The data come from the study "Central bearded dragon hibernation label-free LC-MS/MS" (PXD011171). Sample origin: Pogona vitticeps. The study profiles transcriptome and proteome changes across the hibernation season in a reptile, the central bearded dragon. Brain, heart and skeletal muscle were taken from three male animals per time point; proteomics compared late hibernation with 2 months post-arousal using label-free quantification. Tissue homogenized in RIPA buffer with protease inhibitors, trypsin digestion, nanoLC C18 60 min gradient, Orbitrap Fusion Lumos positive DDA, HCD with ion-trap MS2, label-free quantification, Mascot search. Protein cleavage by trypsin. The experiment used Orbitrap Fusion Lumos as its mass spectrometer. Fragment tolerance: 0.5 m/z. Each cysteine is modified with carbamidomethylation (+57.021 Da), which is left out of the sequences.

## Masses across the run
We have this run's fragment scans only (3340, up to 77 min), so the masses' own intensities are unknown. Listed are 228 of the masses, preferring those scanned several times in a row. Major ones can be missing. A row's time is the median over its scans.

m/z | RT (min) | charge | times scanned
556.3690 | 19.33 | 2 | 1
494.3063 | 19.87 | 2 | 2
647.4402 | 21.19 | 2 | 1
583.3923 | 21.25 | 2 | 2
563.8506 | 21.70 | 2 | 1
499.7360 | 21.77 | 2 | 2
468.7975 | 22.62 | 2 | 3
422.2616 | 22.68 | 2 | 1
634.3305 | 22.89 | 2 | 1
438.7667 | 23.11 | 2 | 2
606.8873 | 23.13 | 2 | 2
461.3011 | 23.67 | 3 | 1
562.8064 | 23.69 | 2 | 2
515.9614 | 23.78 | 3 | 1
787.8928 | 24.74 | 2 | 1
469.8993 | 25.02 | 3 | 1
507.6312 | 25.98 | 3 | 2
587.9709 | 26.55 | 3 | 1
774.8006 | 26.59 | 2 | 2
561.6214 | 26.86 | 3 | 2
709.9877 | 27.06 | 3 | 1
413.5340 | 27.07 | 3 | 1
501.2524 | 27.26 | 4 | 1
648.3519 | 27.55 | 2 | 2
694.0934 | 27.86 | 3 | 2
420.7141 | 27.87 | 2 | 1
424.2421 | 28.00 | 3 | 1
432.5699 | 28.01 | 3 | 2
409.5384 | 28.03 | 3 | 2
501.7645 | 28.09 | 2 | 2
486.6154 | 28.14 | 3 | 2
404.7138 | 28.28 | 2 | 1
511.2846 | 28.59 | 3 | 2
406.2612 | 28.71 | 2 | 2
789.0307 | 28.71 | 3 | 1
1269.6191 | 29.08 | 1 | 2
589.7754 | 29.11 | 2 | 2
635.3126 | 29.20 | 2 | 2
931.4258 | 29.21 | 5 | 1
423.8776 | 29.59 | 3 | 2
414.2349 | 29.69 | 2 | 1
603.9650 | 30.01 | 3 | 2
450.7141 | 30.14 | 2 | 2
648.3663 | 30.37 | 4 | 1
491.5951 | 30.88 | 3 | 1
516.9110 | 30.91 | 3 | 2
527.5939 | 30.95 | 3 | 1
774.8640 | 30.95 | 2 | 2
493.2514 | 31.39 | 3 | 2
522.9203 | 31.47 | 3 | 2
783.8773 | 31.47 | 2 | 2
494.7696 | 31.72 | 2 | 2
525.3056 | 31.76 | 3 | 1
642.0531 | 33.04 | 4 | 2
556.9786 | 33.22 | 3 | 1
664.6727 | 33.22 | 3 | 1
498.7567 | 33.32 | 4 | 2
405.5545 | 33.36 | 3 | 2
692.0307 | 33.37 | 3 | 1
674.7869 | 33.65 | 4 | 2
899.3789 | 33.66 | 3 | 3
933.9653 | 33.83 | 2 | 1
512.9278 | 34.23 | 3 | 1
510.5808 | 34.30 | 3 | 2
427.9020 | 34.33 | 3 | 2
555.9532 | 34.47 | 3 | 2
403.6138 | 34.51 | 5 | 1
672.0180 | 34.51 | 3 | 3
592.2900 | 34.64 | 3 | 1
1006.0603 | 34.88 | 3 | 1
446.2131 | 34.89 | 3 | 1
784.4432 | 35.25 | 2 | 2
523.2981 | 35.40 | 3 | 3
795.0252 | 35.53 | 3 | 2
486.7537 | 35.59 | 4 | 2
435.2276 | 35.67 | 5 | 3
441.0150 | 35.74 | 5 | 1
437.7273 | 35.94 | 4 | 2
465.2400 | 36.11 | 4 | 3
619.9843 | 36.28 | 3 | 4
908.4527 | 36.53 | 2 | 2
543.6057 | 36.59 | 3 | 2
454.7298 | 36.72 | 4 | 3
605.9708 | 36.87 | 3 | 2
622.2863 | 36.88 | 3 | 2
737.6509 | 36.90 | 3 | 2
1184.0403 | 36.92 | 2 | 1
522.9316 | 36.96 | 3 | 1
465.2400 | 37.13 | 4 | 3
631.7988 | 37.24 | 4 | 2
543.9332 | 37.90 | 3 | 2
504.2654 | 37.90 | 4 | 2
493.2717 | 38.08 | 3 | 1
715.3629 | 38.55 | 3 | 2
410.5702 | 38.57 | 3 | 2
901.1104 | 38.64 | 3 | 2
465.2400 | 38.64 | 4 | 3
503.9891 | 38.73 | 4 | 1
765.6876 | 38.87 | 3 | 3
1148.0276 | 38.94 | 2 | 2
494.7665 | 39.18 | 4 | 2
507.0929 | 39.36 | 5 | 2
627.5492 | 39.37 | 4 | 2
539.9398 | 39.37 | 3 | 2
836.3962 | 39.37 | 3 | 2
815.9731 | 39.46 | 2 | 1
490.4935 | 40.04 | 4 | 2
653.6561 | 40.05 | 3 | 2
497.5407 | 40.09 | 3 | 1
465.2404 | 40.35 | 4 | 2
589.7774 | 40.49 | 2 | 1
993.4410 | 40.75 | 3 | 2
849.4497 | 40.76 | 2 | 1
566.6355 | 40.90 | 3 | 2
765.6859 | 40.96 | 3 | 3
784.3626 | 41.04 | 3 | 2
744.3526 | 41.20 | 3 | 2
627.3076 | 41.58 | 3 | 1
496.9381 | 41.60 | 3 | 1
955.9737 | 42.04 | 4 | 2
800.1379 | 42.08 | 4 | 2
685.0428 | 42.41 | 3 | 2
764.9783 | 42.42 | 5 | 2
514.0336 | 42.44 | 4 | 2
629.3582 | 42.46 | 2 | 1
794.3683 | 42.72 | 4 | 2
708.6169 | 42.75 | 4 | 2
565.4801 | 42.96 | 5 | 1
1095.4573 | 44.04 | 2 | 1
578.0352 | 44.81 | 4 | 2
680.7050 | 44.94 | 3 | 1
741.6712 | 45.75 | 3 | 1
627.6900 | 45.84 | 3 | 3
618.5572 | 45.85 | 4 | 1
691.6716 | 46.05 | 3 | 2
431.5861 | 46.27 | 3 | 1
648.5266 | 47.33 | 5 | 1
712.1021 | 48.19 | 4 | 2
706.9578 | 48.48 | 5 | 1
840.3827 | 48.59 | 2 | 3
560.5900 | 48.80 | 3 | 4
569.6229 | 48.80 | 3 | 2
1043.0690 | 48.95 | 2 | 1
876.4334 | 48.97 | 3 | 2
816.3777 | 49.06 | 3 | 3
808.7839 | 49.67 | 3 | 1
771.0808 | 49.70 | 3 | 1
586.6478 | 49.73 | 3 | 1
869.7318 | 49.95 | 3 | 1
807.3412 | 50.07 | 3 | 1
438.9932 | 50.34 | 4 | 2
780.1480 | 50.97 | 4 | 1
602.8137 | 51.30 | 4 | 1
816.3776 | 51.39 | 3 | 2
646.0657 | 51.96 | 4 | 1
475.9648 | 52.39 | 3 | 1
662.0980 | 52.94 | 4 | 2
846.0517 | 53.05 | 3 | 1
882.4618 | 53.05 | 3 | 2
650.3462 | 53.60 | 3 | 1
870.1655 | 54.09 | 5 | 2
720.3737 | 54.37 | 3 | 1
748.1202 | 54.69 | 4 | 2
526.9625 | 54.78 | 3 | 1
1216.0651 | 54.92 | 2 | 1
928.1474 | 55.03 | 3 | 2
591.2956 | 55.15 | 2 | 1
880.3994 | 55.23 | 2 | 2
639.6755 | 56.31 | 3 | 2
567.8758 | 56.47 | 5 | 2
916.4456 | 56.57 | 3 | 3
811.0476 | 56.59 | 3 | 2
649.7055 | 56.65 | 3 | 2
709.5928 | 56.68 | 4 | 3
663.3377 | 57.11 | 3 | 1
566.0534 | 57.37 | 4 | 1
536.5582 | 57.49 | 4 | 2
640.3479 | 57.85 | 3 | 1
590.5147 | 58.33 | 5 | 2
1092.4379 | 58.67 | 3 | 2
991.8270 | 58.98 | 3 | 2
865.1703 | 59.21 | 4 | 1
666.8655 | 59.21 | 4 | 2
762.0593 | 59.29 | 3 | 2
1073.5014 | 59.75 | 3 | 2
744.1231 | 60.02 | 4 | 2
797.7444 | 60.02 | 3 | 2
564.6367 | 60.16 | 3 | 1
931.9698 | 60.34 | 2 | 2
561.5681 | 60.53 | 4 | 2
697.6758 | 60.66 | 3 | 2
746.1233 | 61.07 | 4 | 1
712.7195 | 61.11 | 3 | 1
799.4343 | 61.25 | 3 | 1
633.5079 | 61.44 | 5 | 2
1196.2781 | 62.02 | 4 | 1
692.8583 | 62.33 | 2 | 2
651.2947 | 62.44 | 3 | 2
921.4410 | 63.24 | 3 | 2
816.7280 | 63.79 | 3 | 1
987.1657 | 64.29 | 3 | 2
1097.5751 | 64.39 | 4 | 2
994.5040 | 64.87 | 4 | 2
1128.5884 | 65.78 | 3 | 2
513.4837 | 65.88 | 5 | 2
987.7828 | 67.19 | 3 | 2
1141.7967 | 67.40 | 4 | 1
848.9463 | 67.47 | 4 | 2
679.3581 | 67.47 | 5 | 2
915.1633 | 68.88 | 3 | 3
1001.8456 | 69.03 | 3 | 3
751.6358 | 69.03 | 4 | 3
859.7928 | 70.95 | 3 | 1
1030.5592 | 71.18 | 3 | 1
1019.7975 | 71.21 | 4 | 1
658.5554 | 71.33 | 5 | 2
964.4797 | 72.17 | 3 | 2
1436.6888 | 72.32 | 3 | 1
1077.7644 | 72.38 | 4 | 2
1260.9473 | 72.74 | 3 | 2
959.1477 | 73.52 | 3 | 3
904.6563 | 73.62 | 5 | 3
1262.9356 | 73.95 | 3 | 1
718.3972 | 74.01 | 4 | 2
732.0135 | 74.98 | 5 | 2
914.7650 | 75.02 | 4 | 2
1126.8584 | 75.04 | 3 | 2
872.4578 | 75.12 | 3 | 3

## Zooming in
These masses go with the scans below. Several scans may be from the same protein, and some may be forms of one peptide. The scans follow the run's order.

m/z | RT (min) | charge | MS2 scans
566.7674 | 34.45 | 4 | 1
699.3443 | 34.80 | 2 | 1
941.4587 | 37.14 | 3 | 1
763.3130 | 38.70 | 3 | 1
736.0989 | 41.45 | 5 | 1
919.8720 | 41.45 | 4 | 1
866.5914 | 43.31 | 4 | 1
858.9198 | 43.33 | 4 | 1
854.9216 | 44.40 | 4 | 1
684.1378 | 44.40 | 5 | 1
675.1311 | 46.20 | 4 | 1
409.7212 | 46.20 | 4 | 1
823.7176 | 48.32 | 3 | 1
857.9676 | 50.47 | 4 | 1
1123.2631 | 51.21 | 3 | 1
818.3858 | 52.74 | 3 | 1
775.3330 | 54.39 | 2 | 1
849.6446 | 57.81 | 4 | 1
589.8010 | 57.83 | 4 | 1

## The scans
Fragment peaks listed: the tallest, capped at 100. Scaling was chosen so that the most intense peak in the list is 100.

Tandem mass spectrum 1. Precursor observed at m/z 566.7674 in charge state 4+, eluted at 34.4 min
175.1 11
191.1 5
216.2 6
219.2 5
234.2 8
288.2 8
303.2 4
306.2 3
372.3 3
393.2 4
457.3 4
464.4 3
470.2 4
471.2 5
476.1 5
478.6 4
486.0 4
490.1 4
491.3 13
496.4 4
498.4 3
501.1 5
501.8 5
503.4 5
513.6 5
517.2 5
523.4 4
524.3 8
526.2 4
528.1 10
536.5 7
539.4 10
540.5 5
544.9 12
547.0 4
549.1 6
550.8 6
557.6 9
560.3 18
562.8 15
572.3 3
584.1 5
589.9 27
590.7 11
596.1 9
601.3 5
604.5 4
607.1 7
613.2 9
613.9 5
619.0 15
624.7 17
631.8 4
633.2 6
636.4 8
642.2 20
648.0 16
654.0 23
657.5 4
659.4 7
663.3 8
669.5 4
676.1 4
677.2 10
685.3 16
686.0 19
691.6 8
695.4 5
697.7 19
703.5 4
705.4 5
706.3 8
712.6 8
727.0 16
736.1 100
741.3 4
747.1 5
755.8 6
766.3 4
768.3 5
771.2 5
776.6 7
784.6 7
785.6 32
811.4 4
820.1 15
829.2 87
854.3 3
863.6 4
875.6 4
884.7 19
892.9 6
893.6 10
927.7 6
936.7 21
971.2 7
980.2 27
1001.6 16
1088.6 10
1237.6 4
Identified fragments: y14^2 = 736.1, y16^2 = 829.2, y15^2 = 785.6, y19^2 = 980.2, y19^3 = 654.0, y18^2 = 936.7, y12^2 = 642.2, y20^3 = 697.7, y9 = 1001.6, y13^2 = 685.3, y16-18^2 = 820.1, y14^3 = 491.3, y10^2 = 544.9, b2 = 175.1, y10 = 1088.6, b7-18 = 677.2, y11^2 = 613.2, y2 = 234.2, b3-18 = 288.2, y2-18 = 216.2, b7 = 695.4, y6 = 705.4, b4 = 393.2, b3 = 306.2
Interpretation: SSMSSQSVTSGHSPAKNDLESK
Certainty: very high, 99%
Source protein: LIM domain-binding protein 3 isoform X1 (LDB3, A0A6J0ULN4)

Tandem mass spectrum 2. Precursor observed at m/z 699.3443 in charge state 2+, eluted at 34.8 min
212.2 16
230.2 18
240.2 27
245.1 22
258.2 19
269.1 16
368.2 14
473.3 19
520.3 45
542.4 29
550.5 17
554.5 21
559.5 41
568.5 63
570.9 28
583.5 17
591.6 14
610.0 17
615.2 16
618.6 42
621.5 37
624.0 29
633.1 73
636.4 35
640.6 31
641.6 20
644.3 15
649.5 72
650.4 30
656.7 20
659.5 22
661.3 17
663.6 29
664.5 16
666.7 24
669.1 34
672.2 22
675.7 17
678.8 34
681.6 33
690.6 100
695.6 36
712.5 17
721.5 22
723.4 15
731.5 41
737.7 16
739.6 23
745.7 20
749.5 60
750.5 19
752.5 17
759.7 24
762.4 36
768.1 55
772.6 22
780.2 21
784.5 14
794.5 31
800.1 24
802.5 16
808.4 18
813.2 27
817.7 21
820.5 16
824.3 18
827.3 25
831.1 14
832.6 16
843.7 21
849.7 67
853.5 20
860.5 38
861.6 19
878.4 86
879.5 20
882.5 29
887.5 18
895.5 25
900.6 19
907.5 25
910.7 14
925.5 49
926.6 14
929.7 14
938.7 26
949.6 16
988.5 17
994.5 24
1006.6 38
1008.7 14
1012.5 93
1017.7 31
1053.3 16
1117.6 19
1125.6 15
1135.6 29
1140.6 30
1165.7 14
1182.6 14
Identified fragments: parent-18^2 = 690.6, y8 = 1012.5, b8 = 878.4, b11^2 = 633.1, b10^2 = 568.5, b7 = 749.5, y7 = 925.5, y4 = 520.3, b9 = 1006.6, b8-18 = 860.5, y10^2 = 621.5, y6 = 762.4, b6 = 636.4, y9 = 1140.6, b10 = 1135.6, y9^2 = 570.9, b3-18 = 240.2, y7-18 = 907.5, y8-18 = 994.5, y2-18 = 245.1, b8+i = 879.5, b5 = 473.3, b3 = 258.2, b8-18+i = 861.6, b10-18 = 1117.6, b7+i = 750.5, a3 = 230.2, b4-18 = 368.2, y7+i = 926.6
Interpretation: VGTKSYIEKEED
Certainty: very high, 99%
Source protein: Nuclear speckle splicing regulatory protein 1 (NSRP1, A0A6J0UEN8)

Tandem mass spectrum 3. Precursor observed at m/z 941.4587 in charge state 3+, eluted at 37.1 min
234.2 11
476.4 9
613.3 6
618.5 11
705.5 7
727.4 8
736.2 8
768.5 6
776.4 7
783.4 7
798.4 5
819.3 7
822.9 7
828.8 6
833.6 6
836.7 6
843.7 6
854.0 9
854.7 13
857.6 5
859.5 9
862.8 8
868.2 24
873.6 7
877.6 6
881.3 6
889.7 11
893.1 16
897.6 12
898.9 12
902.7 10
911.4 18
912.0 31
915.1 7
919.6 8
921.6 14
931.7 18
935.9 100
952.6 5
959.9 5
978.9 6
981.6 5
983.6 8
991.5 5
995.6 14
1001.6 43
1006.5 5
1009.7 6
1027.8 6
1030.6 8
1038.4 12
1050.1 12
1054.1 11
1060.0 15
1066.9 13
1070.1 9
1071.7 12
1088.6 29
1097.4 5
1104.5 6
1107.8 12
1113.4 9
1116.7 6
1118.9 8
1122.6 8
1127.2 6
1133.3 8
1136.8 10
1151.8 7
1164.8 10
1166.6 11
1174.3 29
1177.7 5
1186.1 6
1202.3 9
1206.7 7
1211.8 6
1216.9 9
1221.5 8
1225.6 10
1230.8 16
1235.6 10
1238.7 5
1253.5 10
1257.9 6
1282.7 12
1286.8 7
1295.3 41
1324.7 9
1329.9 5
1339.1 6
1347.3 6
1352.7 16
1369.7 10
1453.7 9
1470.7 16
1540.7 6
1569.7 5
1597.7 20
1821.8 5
Against scan 1, the neutral mass is about 558.31 Da heavier. Recurring here: that scan's y2, y9, y10, y11^2 and y14^2. Moved by the same mass: that scan's b7 to 1253.5 (b12 here).
Identified fragments: y9 = 1001.6, b25^2 = 1295.3, b23^2 = 1174.3, y10 = 1088.6, b17^2 = 868.2, b16 = 1597.7, b18^2 = 911.4, b24^2 = 1230.8, y17^2 or b26^3 = 893.1, b13 = 1352.7, y14 = 1470.7, b20^2 = 995.6, b22-18^2 = 1107.8, y12 = 1282.7, b10 = 1038.4, b11 = 1166.6, a6 or b12-18^2 = 618.5, y2 = 234.2, y13 = 1369.7, b12 = 1253.5, y11 = 1225.6, b12-18 = 1235.6, b14 = 1453.7, y4 or b9^2 = 476.4, y14^2 = 736.2, y9-18 = 983.6, b15 = 1540.7, y7 = 833.6, b22^2 = 1116.7, y11^2 = 613.3, b18 = 1821.8, b19^2 = 959.9
Interpretation: TTSIRSSMSSQSVTSGHSPAKNDLESK
Certainty: very high, 99%
Source protein: LIM domain-binding protein 3 isoform X1 (LDB3, A0A6J0ULN4)

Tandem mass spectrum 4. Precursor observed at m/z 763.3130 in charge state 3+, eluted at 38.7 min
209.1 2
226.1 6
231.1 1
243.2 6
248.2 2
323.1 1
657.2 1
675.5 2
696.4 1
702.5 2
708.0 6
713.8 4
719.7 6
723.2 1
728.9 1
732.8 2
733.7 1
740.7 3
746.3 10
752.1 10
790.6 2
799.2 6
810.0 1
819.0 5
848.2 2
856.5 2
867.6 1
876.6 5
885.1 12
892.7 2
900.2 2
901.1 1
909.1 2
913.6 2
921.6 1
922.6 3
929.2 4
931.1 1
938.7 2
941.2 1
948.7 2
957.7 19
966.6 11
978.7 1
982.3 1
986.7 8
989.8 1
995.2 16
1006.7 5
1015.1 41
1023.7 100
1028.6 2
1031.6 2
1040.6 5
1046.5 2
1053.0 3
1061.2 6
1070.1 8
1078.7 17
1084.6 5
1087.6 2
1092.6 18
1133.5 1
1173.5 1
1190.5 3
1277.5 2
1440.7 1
Identified fragments: y18^2 = 1023.7, y16-18^2 = 957.7, b19^2 or y19-18^2 = 1078.7, y17^2 = 995.2, y15^2 = 885.1, y16^2 = 966.6, b2 = 243.2, b2-17 = 226.1, y13^2 = 799.2, y10 = 1190.5, y8 = 1046.5, y2 = 248.2, y11 = 1277.5
Interpretation: NQGGYGDRYSGSSYRDNYDN
Certainty: very high, 99%
Source protein: Cold-inducible RNA-binding protein-like (LOC110081132, A0A6J0U042)

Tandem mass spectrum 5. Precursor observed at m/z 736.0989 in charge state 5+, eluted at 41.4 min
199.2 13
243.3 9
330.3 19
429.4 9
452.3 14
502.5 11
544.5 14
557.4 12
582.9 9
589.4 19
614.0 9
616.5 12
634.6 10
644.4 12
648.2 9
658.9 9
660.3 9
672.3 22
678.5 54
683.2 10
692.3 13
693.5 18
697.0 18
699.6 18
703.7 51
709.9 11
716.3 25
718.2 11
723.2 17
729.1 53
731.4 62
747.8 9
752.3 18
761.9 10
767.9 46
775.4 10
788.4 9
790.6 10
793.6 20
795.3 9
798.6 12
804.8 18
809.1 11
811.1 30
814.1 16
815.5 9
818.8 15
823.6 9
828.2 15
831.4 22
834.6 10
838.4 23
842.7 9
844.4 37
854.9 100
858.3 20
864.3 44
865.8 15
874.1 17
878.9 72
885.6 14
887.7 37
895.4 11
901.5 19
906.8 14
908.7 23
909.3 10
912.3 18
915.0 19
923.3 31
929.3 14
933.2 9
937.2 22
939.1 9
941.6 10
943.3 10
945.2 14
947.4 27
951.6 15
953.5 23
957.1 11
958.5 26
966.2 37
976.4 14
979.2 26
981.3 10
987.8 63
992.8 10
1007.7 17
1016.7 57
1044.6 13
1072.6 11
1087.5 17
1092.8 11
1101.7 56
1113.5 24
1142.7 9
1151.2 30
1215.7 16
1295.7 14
Identified fragments: b6 = 731.4, y18^2 = 1101.7, y11^2 = 678.5, y19^3 = 767.9, y21^3 = 864.3, b7 = 844.4, y20^3 = 811.1, y19^2 = 1151.2, b8 = 958.5, y9 = 1113.5, y8 = 953.5, y5 = 589.4, y6 = 752.3, b9 = 1087.5, y20^2 = 1215.7, y15^2 = 951.6, y4 = 452.3, b9^2 = 544.5, y21^2 = 1295.7, y9^2 = 557.4, y10^2 = 614.0
Interpretation: GRNCQDINECEVGNECRDDEICSNYHGGYR
Certainty: very high, 99%
Source protein: EGF-containing fibulin-like extracellular matrix protein 1 isoform X1 (EFEMP1, A0ABM5FCV2)

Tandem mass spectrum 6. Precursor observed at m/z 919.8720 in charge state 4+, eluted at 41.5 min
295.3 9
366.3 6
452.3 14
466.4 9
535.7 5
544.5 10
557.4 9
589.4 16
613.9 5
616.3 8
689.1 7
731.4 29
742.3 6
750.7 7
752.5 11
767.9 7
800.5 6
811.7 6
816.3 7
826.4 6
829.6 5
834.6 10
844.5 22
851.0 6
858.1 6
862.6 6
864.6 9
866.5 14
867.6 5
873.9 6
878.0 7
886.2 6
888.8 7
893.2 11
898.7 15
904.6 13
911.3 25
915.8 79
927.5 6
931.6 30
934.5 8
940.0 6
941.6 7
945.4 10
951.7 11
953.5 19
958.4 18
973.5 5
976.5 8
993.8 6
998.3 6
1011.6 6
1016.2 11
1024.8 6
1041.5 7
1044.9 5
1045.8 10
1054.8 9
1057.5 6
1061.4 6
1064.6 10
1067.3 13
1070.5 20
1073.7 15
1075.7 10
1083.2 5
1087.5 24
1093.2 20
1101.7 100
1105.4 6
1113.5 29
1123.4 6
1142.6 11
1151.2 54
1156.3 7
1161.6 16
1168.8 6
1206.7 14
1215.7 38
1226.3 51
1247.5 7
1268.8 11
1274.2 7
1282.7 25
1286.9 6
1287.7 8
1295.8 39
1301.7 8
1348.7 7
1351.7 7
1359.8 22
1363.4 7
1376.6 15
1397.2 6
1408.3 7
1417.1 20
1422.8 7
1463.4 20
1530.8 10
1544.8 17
The same neutral mass as scan 5, at another charge and at about the same time. The peaks in common include scan 5's y9, y9^2, y10^2, y15^2, y18^2, y19^2, y20^2 and y21^2.
Identified fragments: y18^2 = 1101.7, y19^2 = 1151.2, b20^2 = 1226.3, y21^2 = 1295.8, y20^2 = 1215.7, b6 = 731.4, y9 = 1113.5, b21^2 = 1282.7, b9 = 1087.5, b7 = 844.5, b24^2 = 1463.4, y23^2 = 1417.1, y8 = 953.5, b8 = 958.4, b25^2 = 1544.8, y5 = 589.4, b19^2 = 1161.6, b11 = 1376.6, y4 = 452.3, y20-18^2 = 1206.7, y7 = 866.5, y15^2 = 951.7, y6 = 752.5, y16^2 = 1016.2, b9^2 = 544.5, y5^2 = 295.3, y9^2 = 557.4, b5 = 616.3, b10 = 1247.5, b6^2 = 366.3, b7-18 = 826.4, y10^2 = 613.9, y7+i = 867.6
Interpretation: GRNCQDINECEVGNECRDDEICSNYHGGYR
Certainty: very high, 99%
Source protein: EGF-containing fibulin-like extracellular matrix protein 1 isoform X1 (EFEMP1, A0ABM5FCV2)

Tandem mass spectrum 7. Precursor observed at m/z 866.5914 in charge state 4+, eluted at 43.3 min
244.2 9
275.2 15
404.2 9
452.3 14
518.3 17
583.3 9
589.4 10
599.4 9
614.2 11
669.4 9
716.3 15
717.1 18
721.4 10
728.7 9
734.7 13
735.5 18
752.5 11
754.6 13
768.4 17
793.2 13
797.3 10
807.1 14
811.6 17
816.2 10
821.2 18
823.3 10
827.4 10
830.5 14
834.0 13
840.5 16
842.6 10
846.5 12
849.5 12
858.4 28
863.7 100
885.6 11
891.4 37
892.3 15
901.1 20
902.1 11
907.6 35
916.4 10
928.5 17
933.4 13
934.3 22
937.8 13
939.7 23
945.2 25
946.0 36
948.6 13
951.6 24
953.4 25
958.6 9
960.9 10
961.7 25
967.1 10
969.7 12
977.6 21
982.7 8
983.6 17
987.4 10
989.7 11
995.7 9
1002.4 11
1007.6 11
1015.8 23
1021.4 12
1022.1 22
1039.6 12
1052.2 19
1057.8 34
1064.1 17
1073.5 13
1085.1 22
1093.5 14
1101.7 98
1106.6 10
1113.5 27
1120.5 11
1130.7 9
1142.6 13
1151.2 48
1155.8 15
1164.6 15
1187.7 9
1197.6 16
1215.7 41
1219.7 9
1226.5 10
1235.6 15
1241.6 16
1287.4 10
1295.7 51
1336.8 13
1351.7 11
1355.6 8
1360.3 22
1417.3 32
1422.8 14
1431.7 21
Against scan 5, this peptide measures about 213.12 Da lighter. Recurring here: that scan's y6, y8, y9, y15^2, y18^2, y19^2, y20^2 and y21^2. Shifted by that mass: that scan's b6 to 518.3 (b4 here).
Identified fragments: y18^2 = 1101.7, y21^2 = 1295.7, y19^2 = 1151.2, y20^2 = 1215.7, y23^2 = 1417.3, y9 = 1113.5, y8 = 953.4, y15^2 = 951.6, y16^2 = 1015.8, y22^2 = 1360.3, b4 = 518.3, b2 = 275.2, y4 = 452.3, y6 = 752.5, y5 = 589.4, y10 = 1226.5, y11 = 1355.6
Interpretation: NCQDINECEVGNECRDDEICSNYHGGYR
Certainty: very high, 99%
Source protein: EGF-containing fibulin-like extracellular matrix protein 1 isoform X1 (EFEMP1, A0ABM5FCV2)

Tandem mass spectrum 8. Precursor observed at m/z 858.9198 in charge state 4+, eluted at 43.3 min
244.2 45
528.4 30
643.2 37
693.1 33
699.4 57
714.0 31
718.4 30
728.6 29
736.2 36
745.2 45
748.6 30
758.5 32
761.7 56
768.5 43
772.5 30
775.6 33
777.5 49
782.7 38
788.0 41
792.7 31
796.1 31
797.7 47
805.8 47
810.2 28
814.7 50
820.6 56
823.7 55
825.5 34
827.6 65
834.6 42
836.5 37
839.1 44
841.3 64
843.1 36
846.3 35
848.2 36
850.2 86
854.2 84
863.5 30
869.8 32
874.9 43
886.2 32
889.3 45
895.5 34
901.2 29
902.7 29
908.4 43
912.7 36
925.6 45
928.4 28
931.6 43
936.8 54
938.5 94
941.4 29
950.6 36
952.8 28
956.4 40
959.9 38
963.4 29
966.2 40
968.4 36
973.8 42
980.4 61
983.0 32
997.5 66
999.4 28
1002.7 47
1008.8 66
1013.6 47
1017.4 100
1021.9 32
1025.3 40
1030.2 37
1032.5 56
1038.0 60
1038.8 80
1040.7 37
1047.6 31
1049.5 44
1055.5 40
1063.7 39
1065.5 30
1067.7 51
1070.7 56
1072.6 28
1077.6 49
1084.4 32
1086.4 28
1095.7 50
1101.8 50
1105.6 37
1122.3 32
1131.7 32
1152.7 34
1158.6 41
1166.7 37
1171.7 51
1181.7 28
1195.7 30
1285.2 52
Identified fragments: y8 = 827.6, y11 = 1070.7, b21^2 = 1067.7, y12 = 1171.7, y21^2 = 1077.6, y10 = 1013.6, y2 = 244.2, b11 = 1055.5, b22^2 = 1131.7, y5 = 528.4
Interpretation: SSM[Oxidation]SSQSVTSGHSPAKNDLESKTGSVIADGNIPK
Certainty: very high, 99%
Source protein: LIM domain-binding protein 3 isoform X1 (LDB3, A0A6J0ULN4)

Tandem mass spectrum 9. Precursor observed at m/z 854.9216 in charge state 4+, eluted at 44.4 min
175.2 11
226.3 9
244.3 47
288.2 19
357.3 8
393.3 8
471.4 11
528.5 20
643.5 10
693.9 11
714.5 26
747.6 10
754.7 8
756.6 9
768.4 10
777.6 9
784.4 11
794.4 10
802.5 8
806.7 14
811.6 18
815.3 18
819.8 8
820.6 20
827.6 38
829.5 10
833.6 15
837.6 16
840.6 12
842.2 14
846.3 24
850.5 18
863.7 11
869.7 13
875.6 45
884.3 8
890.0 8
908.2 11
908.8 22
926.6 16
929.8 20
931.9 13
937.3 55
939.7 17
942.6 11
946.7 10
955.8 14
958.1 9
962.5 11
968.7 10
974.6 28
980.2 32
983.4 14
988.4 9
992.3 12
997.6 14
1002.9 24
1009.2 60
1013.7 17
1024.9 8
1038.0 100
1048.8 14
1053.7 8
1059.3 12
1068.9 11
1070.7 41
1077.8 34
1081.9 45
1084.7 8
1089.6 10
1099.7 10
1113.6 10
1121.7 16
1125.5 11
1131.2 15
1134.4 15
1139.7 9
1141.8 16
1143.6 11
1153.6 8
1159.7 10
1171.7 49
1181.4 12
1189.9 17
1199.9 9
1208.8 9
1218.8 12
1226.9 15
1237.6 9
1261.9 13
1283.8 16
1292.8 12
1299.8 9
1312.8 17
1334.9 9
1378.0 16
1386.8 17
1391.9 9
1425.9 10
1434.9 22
Relative to scan 8, this peptide measures about 15.99 Da lighter. The peaks in common include that scan's y2, y5, y8, y10, y11, y12 and y21^2.
Identified fragments: y31^3 = 1038.0, y30^3 = 1009.2, y28^3 = 937.3, y12 = 1171.7, y2 = 244.3, y32^3 = 1081.9, y11 = 1070.7, y8 = 827.6, y21^2 = 1077.8, y29^3 = 980.2, y7 = 714.5, y5 = 528.5, y18^2 = 929.8, b3-18 = 288.2, y23^2 = 1189.9, y10 = 1013.7, y14 = 1386.8, y9 = 926.6, b17^2 = 837.6, y25^2 = 1261.9, b2 = 175.2, y14^2 = 693.9, y4 = 471.4, y6 = 643.5, b8 = 794.4, y2-18 = 226.3, y13 = 1299.8, b4 = 393.3, y11-17 = 1053.7, y3 = 357.3
Interpretation: SSMSSQSVTSGHSPAKNDLESKTGSVIADGNIPK
Certainty: very high, 99%
Source protein: LIM domain-binding protein 3 isoform X1 (LDB3, A0A6J0ULN4)

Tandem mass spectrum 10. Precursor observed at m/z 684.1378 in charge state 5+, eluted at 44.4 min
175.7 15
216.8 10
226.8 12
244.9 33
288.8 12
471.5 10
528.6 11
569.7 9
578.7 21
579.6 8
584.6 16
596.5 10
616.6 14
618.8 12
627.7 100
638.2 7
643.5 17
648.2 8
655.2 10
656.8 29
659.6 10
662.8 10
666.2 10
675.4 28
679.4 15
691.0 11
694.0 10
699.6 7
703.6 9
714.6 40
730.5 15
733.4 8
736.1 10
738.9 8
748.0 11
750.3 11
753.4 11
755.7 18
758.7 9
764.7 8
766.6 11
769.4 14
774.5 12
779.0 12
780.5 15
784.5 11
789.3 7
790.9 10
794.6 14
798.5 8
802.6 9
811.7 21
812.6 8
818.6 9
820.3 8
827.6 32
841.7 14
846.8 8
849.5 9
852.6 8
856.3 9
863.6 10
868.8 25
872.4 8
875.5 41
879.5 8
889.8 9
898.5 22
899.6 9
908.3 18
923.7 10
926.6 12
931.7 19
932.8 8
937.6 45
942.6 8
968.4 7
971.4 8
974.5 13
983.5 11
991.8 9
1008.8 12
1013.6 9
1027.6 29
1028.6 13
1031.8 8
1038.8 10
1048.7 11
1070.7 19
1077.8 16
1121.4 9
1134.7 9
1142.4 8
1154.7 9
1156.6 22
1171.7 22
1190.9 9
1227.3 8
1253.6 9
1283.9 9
The same neutral mass as scan 9, at another charge and at about the same time. The peaks in common include that scan's y7, y8, y9, y10, y11, y12, y21^2 and y28^3.
Identified fragments: y28^3 = 937.6, y26^3 = 875.5, y7 = 714.6, y8 = 827.6, y12 = 1171.7, y11 = 1070.7, y6 = 643.5, y21^2 = 1077.8, b16^2 = 780.5, y9 = 926.6, y4 = 471.5, y22^2 = 1121.4, y12-17 = 1154.7, y10 = 1013.6
Interpretation: SSMSSQSVTSGHSPAKNDLESKTGSVIADGNIPK
Certainty: very high, 99%
Source protein: LIM domain-binding protein 3 isoform X1 (LDB3, A0A6J0ULN4)

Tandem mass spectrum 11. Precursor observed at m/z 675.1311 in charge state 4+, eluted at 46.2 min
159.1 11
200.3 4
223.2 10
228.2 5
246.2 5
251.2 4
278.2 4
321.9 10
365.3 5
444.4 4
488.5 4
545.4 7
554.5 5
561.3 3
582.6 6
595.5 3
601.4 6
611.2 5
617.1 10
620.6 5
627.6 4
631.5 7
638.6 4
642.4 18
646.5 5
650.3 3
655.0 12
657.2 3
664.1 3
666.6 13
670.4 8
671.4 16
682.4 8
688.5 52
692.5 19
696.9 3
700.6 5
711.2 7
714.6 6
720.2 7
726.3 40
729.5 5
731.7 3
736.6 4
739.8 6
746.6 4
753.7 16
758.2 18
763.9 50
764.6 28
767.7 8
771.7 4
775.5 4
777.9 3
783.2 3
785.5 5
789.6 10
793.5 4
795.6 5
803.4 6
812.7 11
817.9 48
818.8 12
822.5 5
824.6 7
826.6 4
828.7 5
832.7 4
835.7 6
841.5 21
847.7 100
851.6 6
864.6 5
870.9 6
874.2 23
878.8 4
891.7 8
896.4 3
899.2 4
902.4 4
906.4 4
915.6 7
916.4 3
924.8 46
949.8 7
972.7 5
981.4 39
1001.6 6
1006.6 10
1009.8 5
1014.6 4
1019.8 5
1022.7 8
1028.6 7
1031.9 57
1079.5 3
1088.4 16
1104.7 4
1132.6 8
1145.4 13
Identified fragments: y19^2 = 1031.9, y19^3 = 688.5, y21^3 = 763.9, y15^2 = 817.9, y17^2 = 924.8, y20^3 = 726.3, y18^2 = 981.4, y16^2 = 874.2, y6 = 642.4, y14^2 = 753.7, y20^2 = 1088.4, y21^2 = 1145.4, b2 = 159.1, y6^2 = 321.9, y17^3 = 617.1, y10 = 1006.6, y19-18^2 = 1022.7, b3 = 246.2, y4 = 444.4
Interpretation: SASYNLTLTLQKSKRPAPVPTATPR
Certainty: very high, 99%
Source protein: LIM domain-binding protein 3 isoform X1 (LDB3, A0A6J0ULN4)

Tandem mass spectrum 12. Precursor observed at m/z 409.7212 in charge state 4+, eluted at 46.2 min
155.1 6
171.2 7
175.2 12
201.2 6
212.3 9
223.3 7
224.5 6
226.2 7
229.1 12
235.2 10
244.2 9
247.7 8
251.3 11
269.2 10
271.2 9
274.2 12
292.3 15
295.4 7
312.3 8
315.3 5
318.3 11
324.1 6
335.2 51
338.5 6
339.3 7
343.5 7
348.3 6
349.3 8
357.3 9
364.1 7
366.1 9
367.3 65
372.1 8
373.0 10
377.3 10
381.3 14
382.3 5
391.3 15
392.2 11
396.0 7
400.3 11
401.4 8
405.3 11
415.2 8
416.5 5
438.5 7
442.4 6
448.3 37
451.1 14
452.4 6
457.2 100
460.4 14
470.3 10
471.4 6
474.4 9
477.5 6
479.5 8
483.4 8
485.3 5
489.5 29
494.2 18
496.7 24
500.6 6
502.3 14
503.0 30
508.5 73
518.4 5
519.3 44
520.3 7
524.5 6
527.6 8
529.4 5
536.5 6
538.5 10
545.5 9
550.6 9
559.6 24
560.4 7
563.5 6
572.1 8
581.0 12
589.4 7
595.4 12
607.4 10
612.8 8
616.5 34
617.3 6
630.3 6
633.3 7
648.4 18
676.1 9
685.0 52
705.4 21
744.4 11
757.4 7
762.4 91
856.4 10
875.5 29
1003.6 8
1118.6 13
Identified fragments: y12^3 or b9-18^2 = 457.2, y7 = 762.4, y14^3 = 508.5, y12^2 = 685.0, y2 = 335.2, y4 = 519.3, y3 = 448.3, y11^2 = 616.5, y8 = 875.5, y13^3 = 489.5, b11^2 = 559.6, y6 = 705.4, y5 = 648.4, y9^2 or y4-17 = 502.3, b7^2 = 381.3, y10 = 1118.6, y1 = 175.2, b4 = 405.3, a4 = 377.3, y11-18^2 = 607.4, y12-18^2 = 676.1, y9 = 1003.6, b6 = 633.3, b2 = 171.2, y4+i = 520.3, y5-18 = 630.3, b5 = 518.4
Interpretation: LGPHLDKLGGEALCR
Certainty: very high, 99%
Source protein: Hemoglobin subunit alpha-D-like (LOC140702511, A0ABM5EZL1) (or a close relative)

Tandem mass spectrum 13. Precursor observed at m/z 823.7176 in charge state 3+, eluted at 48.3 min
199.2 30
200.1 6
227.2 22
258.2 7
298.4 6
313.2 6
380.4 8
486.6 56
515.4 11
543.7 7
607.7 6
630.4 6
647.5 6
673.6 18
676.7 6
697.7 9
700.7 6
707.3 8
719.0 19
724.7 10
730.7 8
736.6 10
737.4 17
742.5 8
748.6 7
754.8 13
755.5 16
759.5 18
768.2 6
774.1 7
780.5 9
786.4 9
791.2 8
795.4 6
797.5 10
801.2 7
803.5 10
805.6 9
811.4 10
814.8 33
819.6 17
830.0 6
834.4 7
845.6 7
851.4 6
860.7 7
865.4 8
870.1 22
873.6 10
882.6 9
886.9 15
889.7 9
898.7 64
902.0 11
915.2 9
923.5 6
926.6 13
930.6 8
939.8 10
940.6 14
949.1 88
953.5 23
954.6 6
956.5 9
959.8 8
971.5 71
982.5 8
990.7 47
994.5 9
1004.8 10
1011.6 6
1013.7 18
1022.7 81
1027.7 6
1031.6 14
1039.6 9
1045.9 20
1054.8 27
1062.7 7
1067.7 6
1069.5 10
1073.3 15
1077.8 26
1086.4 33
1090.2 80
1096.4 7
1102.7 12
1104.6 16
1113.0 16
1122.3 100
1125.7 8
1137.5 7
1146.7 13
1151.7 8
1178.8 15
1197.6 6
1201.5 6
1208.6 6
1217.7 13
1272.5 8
Identified fragments: y19^2 = 1122.3, y16^2 = 949.1, y17^2 = 1022.7, y8 = 971.5, y15^2 = 898.7, y8^2 = 486.6, y9 or y18^2 = 1086.4, a2 = 199.2, y8-18 = 953.5, b2 = 227.2, y14^2 = 870.1, y6 = 759.5, b18^2 or y17-18^2 = 1013.7, y11^2 = 673.6, y13^2 = 819.6, y20^2 = 1178.8, y12^2 = 754.8, y4 = 515.4, y9-17 = 1069.5, y6^2 = 380.4, y4^2 = 258.2, y5 = 630.4, b3 = 298.4, y8-18+i = 954.6, y2-18 = 313.2
Interpretation: ILAQM[Oxidation]TGTEYMQDPDEDALRR
Certainty: very high, 99%
Source protein: LIM domain-binding protein 3 isoform X1 (LDB3, A0A6J0ULN4)

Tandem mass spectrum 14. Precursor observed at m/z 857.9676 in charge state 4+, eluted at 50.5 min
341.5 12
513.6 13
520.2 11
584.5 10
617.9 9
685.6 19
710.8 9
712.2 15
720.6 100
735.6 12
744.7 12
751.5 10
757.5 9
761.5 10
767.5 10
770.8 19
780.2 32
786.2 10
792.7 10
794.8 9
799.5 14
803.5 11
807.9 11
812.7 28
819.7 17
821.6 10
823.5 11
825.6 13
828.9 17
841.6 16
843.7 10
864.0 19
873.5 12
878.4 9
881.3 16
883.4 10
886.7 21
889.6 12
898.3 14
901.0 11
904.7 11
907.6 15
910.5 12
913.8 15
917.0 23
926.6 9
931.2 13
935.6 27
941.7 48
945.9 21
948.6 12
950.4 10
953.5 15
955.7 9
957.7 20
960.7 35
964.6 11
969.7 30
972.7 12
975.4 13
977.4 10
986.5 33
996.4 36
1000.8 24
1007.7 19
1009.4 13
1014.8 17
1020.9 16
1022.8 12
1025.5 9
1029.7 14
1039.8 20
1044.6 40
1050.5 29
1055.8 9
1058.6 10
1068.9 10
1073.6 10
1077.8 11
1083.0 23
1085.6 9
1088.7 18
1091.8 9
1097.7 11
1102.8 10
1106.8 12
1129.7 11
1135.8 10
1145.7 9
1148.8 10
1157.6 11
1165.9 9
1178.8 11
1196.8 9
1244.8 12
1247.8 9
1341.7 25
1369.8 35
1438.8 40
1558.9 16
Identified fragments: b9 = 941.7, y11 = 1044.6, y15 = 1438.8, b20^2 = 996.4, b16^2 = 780.2, y14 = 1341.7, y9 = 886.7, b19^2 = 945.9, y10 = 957.7, b18^2 = 864.0, b17^2 = 828.9, b16 = 1558.9, y8 = 799.5, y5 = 513.6, y13 or y26^2 = 1244.8, b15^2 = 744.7, b10^2 = 520.2, y12 = 1157.6, b11 = 1135.8, y6 = 584.5
Interpretation: HILPRGAPVPPPPASAPAYTPPSISASSQAPAVAR
Certainty: very high, 99%
Source protein: LIM domain-binding protein 3 isoform X1 (LDB3, A0A6J0ULN4)

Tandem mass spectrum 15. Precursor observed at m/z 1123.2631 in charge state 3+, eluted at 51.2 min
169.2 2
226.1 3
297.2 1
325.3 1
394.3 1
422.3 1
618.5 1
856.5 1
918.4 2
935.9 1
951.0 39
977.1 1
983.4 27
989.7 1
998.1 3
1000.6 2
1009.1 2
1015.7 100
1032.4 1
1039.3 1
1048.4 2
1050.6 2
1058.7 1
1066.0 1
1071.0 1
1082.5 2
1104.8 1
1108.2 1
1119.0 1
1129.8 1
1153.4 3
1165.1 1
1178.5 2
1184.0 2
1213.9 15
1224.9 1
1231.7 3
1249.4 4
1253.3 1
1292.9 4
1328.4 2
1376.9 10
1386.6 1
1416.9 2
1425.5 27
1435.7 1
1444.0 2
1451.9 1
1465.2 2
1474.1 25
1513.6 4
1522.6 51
Identified fragments: y31^3 = 1015.7, y31^2 = 1522.6, y29^3 = 951.0, y29^2 = 1425.5, y30^2 = 1474.1, y24^2 = 1213.9, y28^2 = 1376.9, y31-18^2 = 1513.6, y25^2 = 1249.4, y26^2 = 1292.9, b3 = 226.1, a13 = 1082.5
Interpretation: GAPVPPPPASAPAYTPPSISASSQAPAVARGTIQR
Certainty: high, 90%
Source protein: LIM domain-binding protein 3 isoform X1 (LDB3, A0A6J0ULN4)

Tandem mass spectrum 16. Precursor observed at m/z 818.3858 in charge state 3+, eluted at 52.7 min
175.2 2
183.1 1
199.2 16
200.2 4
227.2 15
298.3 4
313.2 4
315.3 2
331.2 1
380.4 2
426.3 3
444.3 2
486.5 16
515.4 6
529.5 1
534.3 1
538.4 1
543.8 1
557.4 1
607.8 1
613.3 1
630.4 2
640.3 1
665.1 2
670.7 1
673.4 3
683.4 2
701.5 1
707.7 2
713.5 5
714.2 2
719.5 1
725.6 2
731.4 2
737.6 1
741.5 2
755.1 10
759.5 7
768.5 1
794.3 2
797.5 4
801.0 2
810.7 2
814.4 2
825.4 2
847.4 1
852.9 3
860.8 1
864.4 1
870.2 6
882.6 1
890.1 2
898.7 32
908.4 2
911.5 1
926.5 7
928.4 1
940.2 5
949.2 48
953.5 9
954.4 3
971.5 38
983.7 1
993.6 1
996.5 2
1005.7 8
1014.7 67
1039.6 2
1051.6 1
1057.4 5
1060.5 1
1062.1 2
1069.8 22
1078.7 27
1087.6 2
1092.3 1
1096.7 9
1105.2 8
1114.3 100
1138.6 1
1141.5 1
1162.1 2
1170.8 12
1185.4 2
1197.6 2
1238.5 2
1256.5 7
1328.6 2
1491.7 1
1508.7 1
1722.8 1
Relative to scan 13, this peptide measures about 16.00 Da lighter. Shared peaks include that scan's y6, y8, y8^2, y11^2, y12^2, y14^2, y15^2 and y16^2. Shifted by that mass, divided by the ion's charge: that scan's y17^2 to 1014.7, y19^2 to 1114.3, y20^2 to 1170.8.
Identified fragments: y19^2 = 1114.3, y17^2 = 1014.7, y16^2 = 949.2, y8 = 971.5, y15^2 = 898.7, y18^2 = 1078.7, y8^2 = 486.5, a2 = 199.2, b2 = 227.2, y20^2 = 1170.8, y12^2 = 755.1, y8-18 = 953.5, y19-18^2 = 1105.2, y6 = 759.5, y4 = 515.4, y14^2 = 870.2, y16-18^2 = 940.2, b3 = 298.3, y2-18 = 313.2, y11^2 = 673.4, y5 = 630.4, y13-18^2 = 810.7
Interpretation: ILAQMTGTEYMQDPDEDALRR
Certainty: very high, 99%
Source protein: LIM domain-binding protein 3 isoform X1 (LDB3, A0A6J0ULN4)

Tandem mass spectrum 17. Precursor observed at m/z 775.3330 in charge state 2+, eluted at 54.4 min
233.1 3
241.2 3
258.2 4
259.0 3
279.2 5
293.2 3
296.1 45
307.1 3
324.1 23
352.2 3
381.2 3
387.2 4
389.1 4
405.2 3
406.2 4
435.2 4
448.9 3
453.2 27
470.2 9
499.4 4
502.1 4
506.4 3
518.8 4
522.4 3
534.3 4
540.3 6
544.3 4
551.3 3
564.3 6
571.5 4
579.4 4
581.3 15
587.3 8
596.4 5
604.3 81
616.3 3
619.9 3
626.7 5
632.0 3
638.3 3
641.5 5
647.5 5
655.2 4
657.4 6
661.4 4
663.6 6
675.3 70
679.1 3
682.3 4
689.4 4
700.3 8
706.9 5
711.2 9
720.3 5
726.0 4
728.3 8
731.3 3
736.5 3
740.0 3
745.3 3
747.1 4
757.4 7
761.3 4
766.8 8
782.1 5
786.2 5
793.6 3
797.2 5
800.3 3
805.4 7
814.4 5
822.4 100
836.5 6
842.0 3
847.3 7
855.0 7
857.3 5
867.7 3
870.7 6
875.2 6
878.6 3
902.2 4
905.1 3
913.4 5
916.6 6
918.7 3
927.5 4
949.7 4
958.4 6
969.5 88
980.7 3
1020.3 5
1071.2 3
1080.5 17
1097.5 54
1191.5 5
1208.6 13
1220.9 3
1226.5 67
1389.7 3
Identified fragments: y7 = 822.4, y8 = 969.5, y5 = 604.3, y6 = 675.3, y10 = 1226.5, y9 = 1097.5, a2 = 296.1, b3 = 453.2, b2 = 324.1, y9-17 = 1080.5, b4 = 581.3, y10-18 = 1208.6, b5-17 = 711.2, y5-17 = 587.3, b5 = 728.3, a5 = 700.3, b4-17 = 564.3, y6-18 = 657.4, b6-18 = 857.3, y3 = 406.2, b3-18 = 435.2, y11 = 1389.7
Interpretation: CYEQFFAPTCAR
Certainty: very high, 99%
Source protein: LIM domain-binding protein 3 isoform X1 (LDB3, A0A6J0ULN4)

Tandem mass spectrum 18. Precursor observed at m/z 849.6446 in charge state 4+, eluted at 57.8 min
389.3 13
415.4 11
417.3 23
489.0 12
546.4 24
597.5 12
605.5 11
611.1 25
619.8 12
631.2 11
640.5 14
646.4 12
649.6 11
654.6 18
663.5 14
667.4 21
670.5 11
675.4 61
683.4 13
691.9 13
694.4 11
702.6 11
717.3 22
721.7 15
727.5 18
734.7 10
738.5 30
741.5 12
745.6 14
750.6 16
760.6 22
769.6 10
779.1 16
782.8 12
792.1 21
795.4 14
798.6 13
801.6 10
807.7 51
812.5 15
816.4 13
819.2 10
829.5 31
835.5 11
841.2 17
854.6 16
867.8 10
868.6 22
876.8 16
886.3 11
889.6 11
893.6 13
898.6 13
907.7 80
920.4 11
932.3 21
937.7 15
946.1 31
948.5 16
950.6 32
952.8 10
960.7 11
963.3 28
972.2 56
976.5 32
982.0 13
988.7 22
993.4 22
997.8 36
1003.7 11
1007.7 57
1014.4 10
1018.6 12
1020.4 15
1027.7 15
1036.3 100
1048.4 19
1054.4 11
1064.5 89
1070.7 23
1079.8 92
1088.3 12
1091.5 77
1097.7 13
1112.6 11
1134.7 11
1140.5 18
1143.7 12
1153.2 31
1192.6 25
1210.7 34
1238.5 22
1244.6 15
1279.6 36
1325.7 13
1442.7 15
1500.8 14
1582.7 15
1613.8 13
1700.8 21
Identified fragments: y20^2 = 1036.3, y21^2 = 1079.8, y10 = 1064.5, y17^2 = 907.7, b9 = 1091.5, b5 = 675.4, y19^2 or y9 = 1007.7, y18^2 = 972.2, y15^2 or y23^3 = 807.7, y12 = 1279.6, y23^2 = 1210.7, b8 = 976.5, y8 = 950.6, b7 = 829.5, y27^3 = 946.1, y22^2 = 1153.2, y6 = 738.5, y11 = 1192.6, b9^2 = 546.4, y3 = 417.3, b10 = 1238.5, b14^2 = 792.1, y16 = 1700.8, b13^2 = 727.5, a8 = 948.5, y14^2 = 779.1, b14 = 1582.7, y13 = 1442.7, b11^2 = 663.5, y12^2 = 640.5, b11 = 1325.7, y15 = 1613.8, b12^2 = 691.9, b10^2 = 619.8, b8^2 = 489.0, b7^2 = 415.4
Interpretation: FQRENPGFDFSGAEISGNYSKGGPDFSSLER
Certainty: very high, 99%
Source protein: NudC domain-containing protein 2 (NUDCD2, A0A6J0UZ27)

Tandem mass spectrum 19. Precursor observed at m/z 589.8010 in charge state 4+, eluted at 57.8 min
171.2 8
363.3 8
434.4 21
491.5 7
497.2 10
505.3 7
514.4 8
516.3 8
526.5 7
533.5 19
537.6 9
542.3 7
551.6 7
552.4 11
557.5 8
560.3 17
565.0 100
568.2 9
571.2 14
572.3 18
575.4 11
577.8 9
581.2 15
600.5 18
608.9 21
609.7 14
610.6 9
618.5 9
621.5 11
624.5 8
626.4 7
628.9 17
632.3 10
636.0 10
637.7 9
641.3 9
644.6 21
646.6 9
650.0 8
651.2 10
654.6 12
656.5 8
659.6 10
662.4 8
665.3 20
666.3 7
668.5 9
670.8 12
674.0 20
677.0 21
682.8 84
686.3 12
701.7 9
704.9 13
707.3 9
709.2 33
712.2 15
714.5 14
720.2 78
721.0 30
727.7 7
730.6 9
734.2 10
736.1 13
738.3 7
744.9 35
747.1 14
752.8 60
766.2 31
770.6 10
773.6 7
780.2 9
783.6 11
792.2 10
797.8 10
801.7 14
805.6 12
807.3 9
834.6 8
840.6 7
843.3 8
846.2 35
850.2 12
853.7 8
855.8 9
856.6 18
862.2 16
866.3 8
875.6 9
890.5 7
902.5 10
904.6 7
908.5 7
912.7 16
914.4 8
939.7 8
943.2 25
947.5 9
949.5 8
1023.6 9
Identified fragments: y19^3 = 720.2, y20^3 = 752.8, y15^2 = 846.2, y13^2 or b19^3 = 709.2, y14^2 = 766.2, y17^2 = 943.2, y4 = 434.4, y11^2 or b16^3 = 608.9, b16^2 = 912.7, b10^2 or b15^3 = 571.2, y10^2 = 552.4, b13^2 = 734.2, y9 = 947.5, y16^2 = 914.4, y3 = 363.3, b9^2 = 514.4, a2 = 171.2, y8 = 890.5, b14-18^2 = 773.6
Interpretation: TPLCGHCNSIIRGPFLVAMGR
Certainty: very high, 99%
Source protein: LIM domain-binding protein 3 isoform X1 (LDB3, A0A6J0ULN4)

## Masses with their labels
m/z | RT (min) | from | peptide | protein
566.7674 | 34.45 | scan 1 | SSMSSQSVTSGHSPAKNDLESK | LDB3
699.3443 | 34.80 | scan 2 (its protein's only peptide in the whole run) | VGTKSYIEKEED | NSRP1 (rests on one peptide)
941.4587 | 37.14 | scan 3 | TTSIRSSMSSQSVTSGHSPAKNDLESK | LDB3
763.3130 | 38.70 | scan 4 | NQGGYGDRYSGSSYRDNYDN | Cold-inducible RNA-binding protein-like (A0A6J0U042)
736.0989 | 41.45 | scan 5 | GRNCQDINECEVGNECRDDEICSNYHGGYR | EFEMP1
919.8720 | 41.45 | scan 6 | GRNCQDINECEVGNECRDDEICSNYHGGYR | EFEMP1
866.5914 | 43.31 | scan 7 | NCQDINECEVGNECRDDEICSNYHGGYR | EFEMP1
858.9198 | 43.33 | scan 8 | SSM[Oxidation]SSQSVTSGHSPAKNDLESKTGSVIADGNIPK | LDB3
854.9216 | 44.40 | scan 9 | SSMSSQSVTSGHSPAKNDLESKTGSVIADGNIPK | LDB3
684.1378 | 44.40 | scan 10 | SSMSSQSVTSGHSPAKNDLESKTGSVIADGNIPK | LDB3
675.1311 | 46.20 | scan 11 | SASYNLTLTLQKSKRPAPVPTATPR | LDB3
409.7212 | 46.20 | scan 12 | LGPHLDKLGGEALCR | Hemoglobin subunit alpha-D-like (A0ABM5EZL1) (or a close relative)
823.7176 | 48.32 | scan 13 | ILAQM[Oxidation]TGTEYMQDPDEDALRR | LDB3
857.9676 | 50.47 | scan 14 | HILPRGAPVPPPPASAPAYTPPSISASSQAPAVAR | LDB3
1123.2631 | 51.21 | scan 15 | GAPVPPPPASAPAYTPPSISASSQAPAVARGTIQR | LDB3
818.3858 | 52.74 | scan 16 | ILAQMTGTEYMQDPDEDALRR | LDB3
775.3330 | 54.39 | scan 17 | CYEQFFAPTCAR | LDB3
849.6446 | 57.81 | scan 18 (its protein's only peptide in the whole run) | FQRENPGFDFSGAEISGNYSKGGPDFSSLER | NUDCD2 (rests on one peptide)
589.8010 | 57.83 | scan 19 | TPLCGHCNSIIRGPFLVAMGR | LDB3

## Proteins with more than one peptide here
- Scans 1, 3, 8, 9, 10, 11, 13, 14, 15, 16, 17 and 19: 9 peptides of LIM domain-binding protein 3 isoform X1 (LDB3, A0A6J0ULN4). These scans cover residues 71-95, 161-199, 290-310, 567-606, 616-636 and 669-680 of its 795 residues.
- Scans 5, 6 and 7: 2 peptides of EGF-containing fibulin-like extracellular matrix protein 1 isoform X1 (EFEMP1, A0ABM5FCV2). These scans cover residues 284-313 of its 447 residues.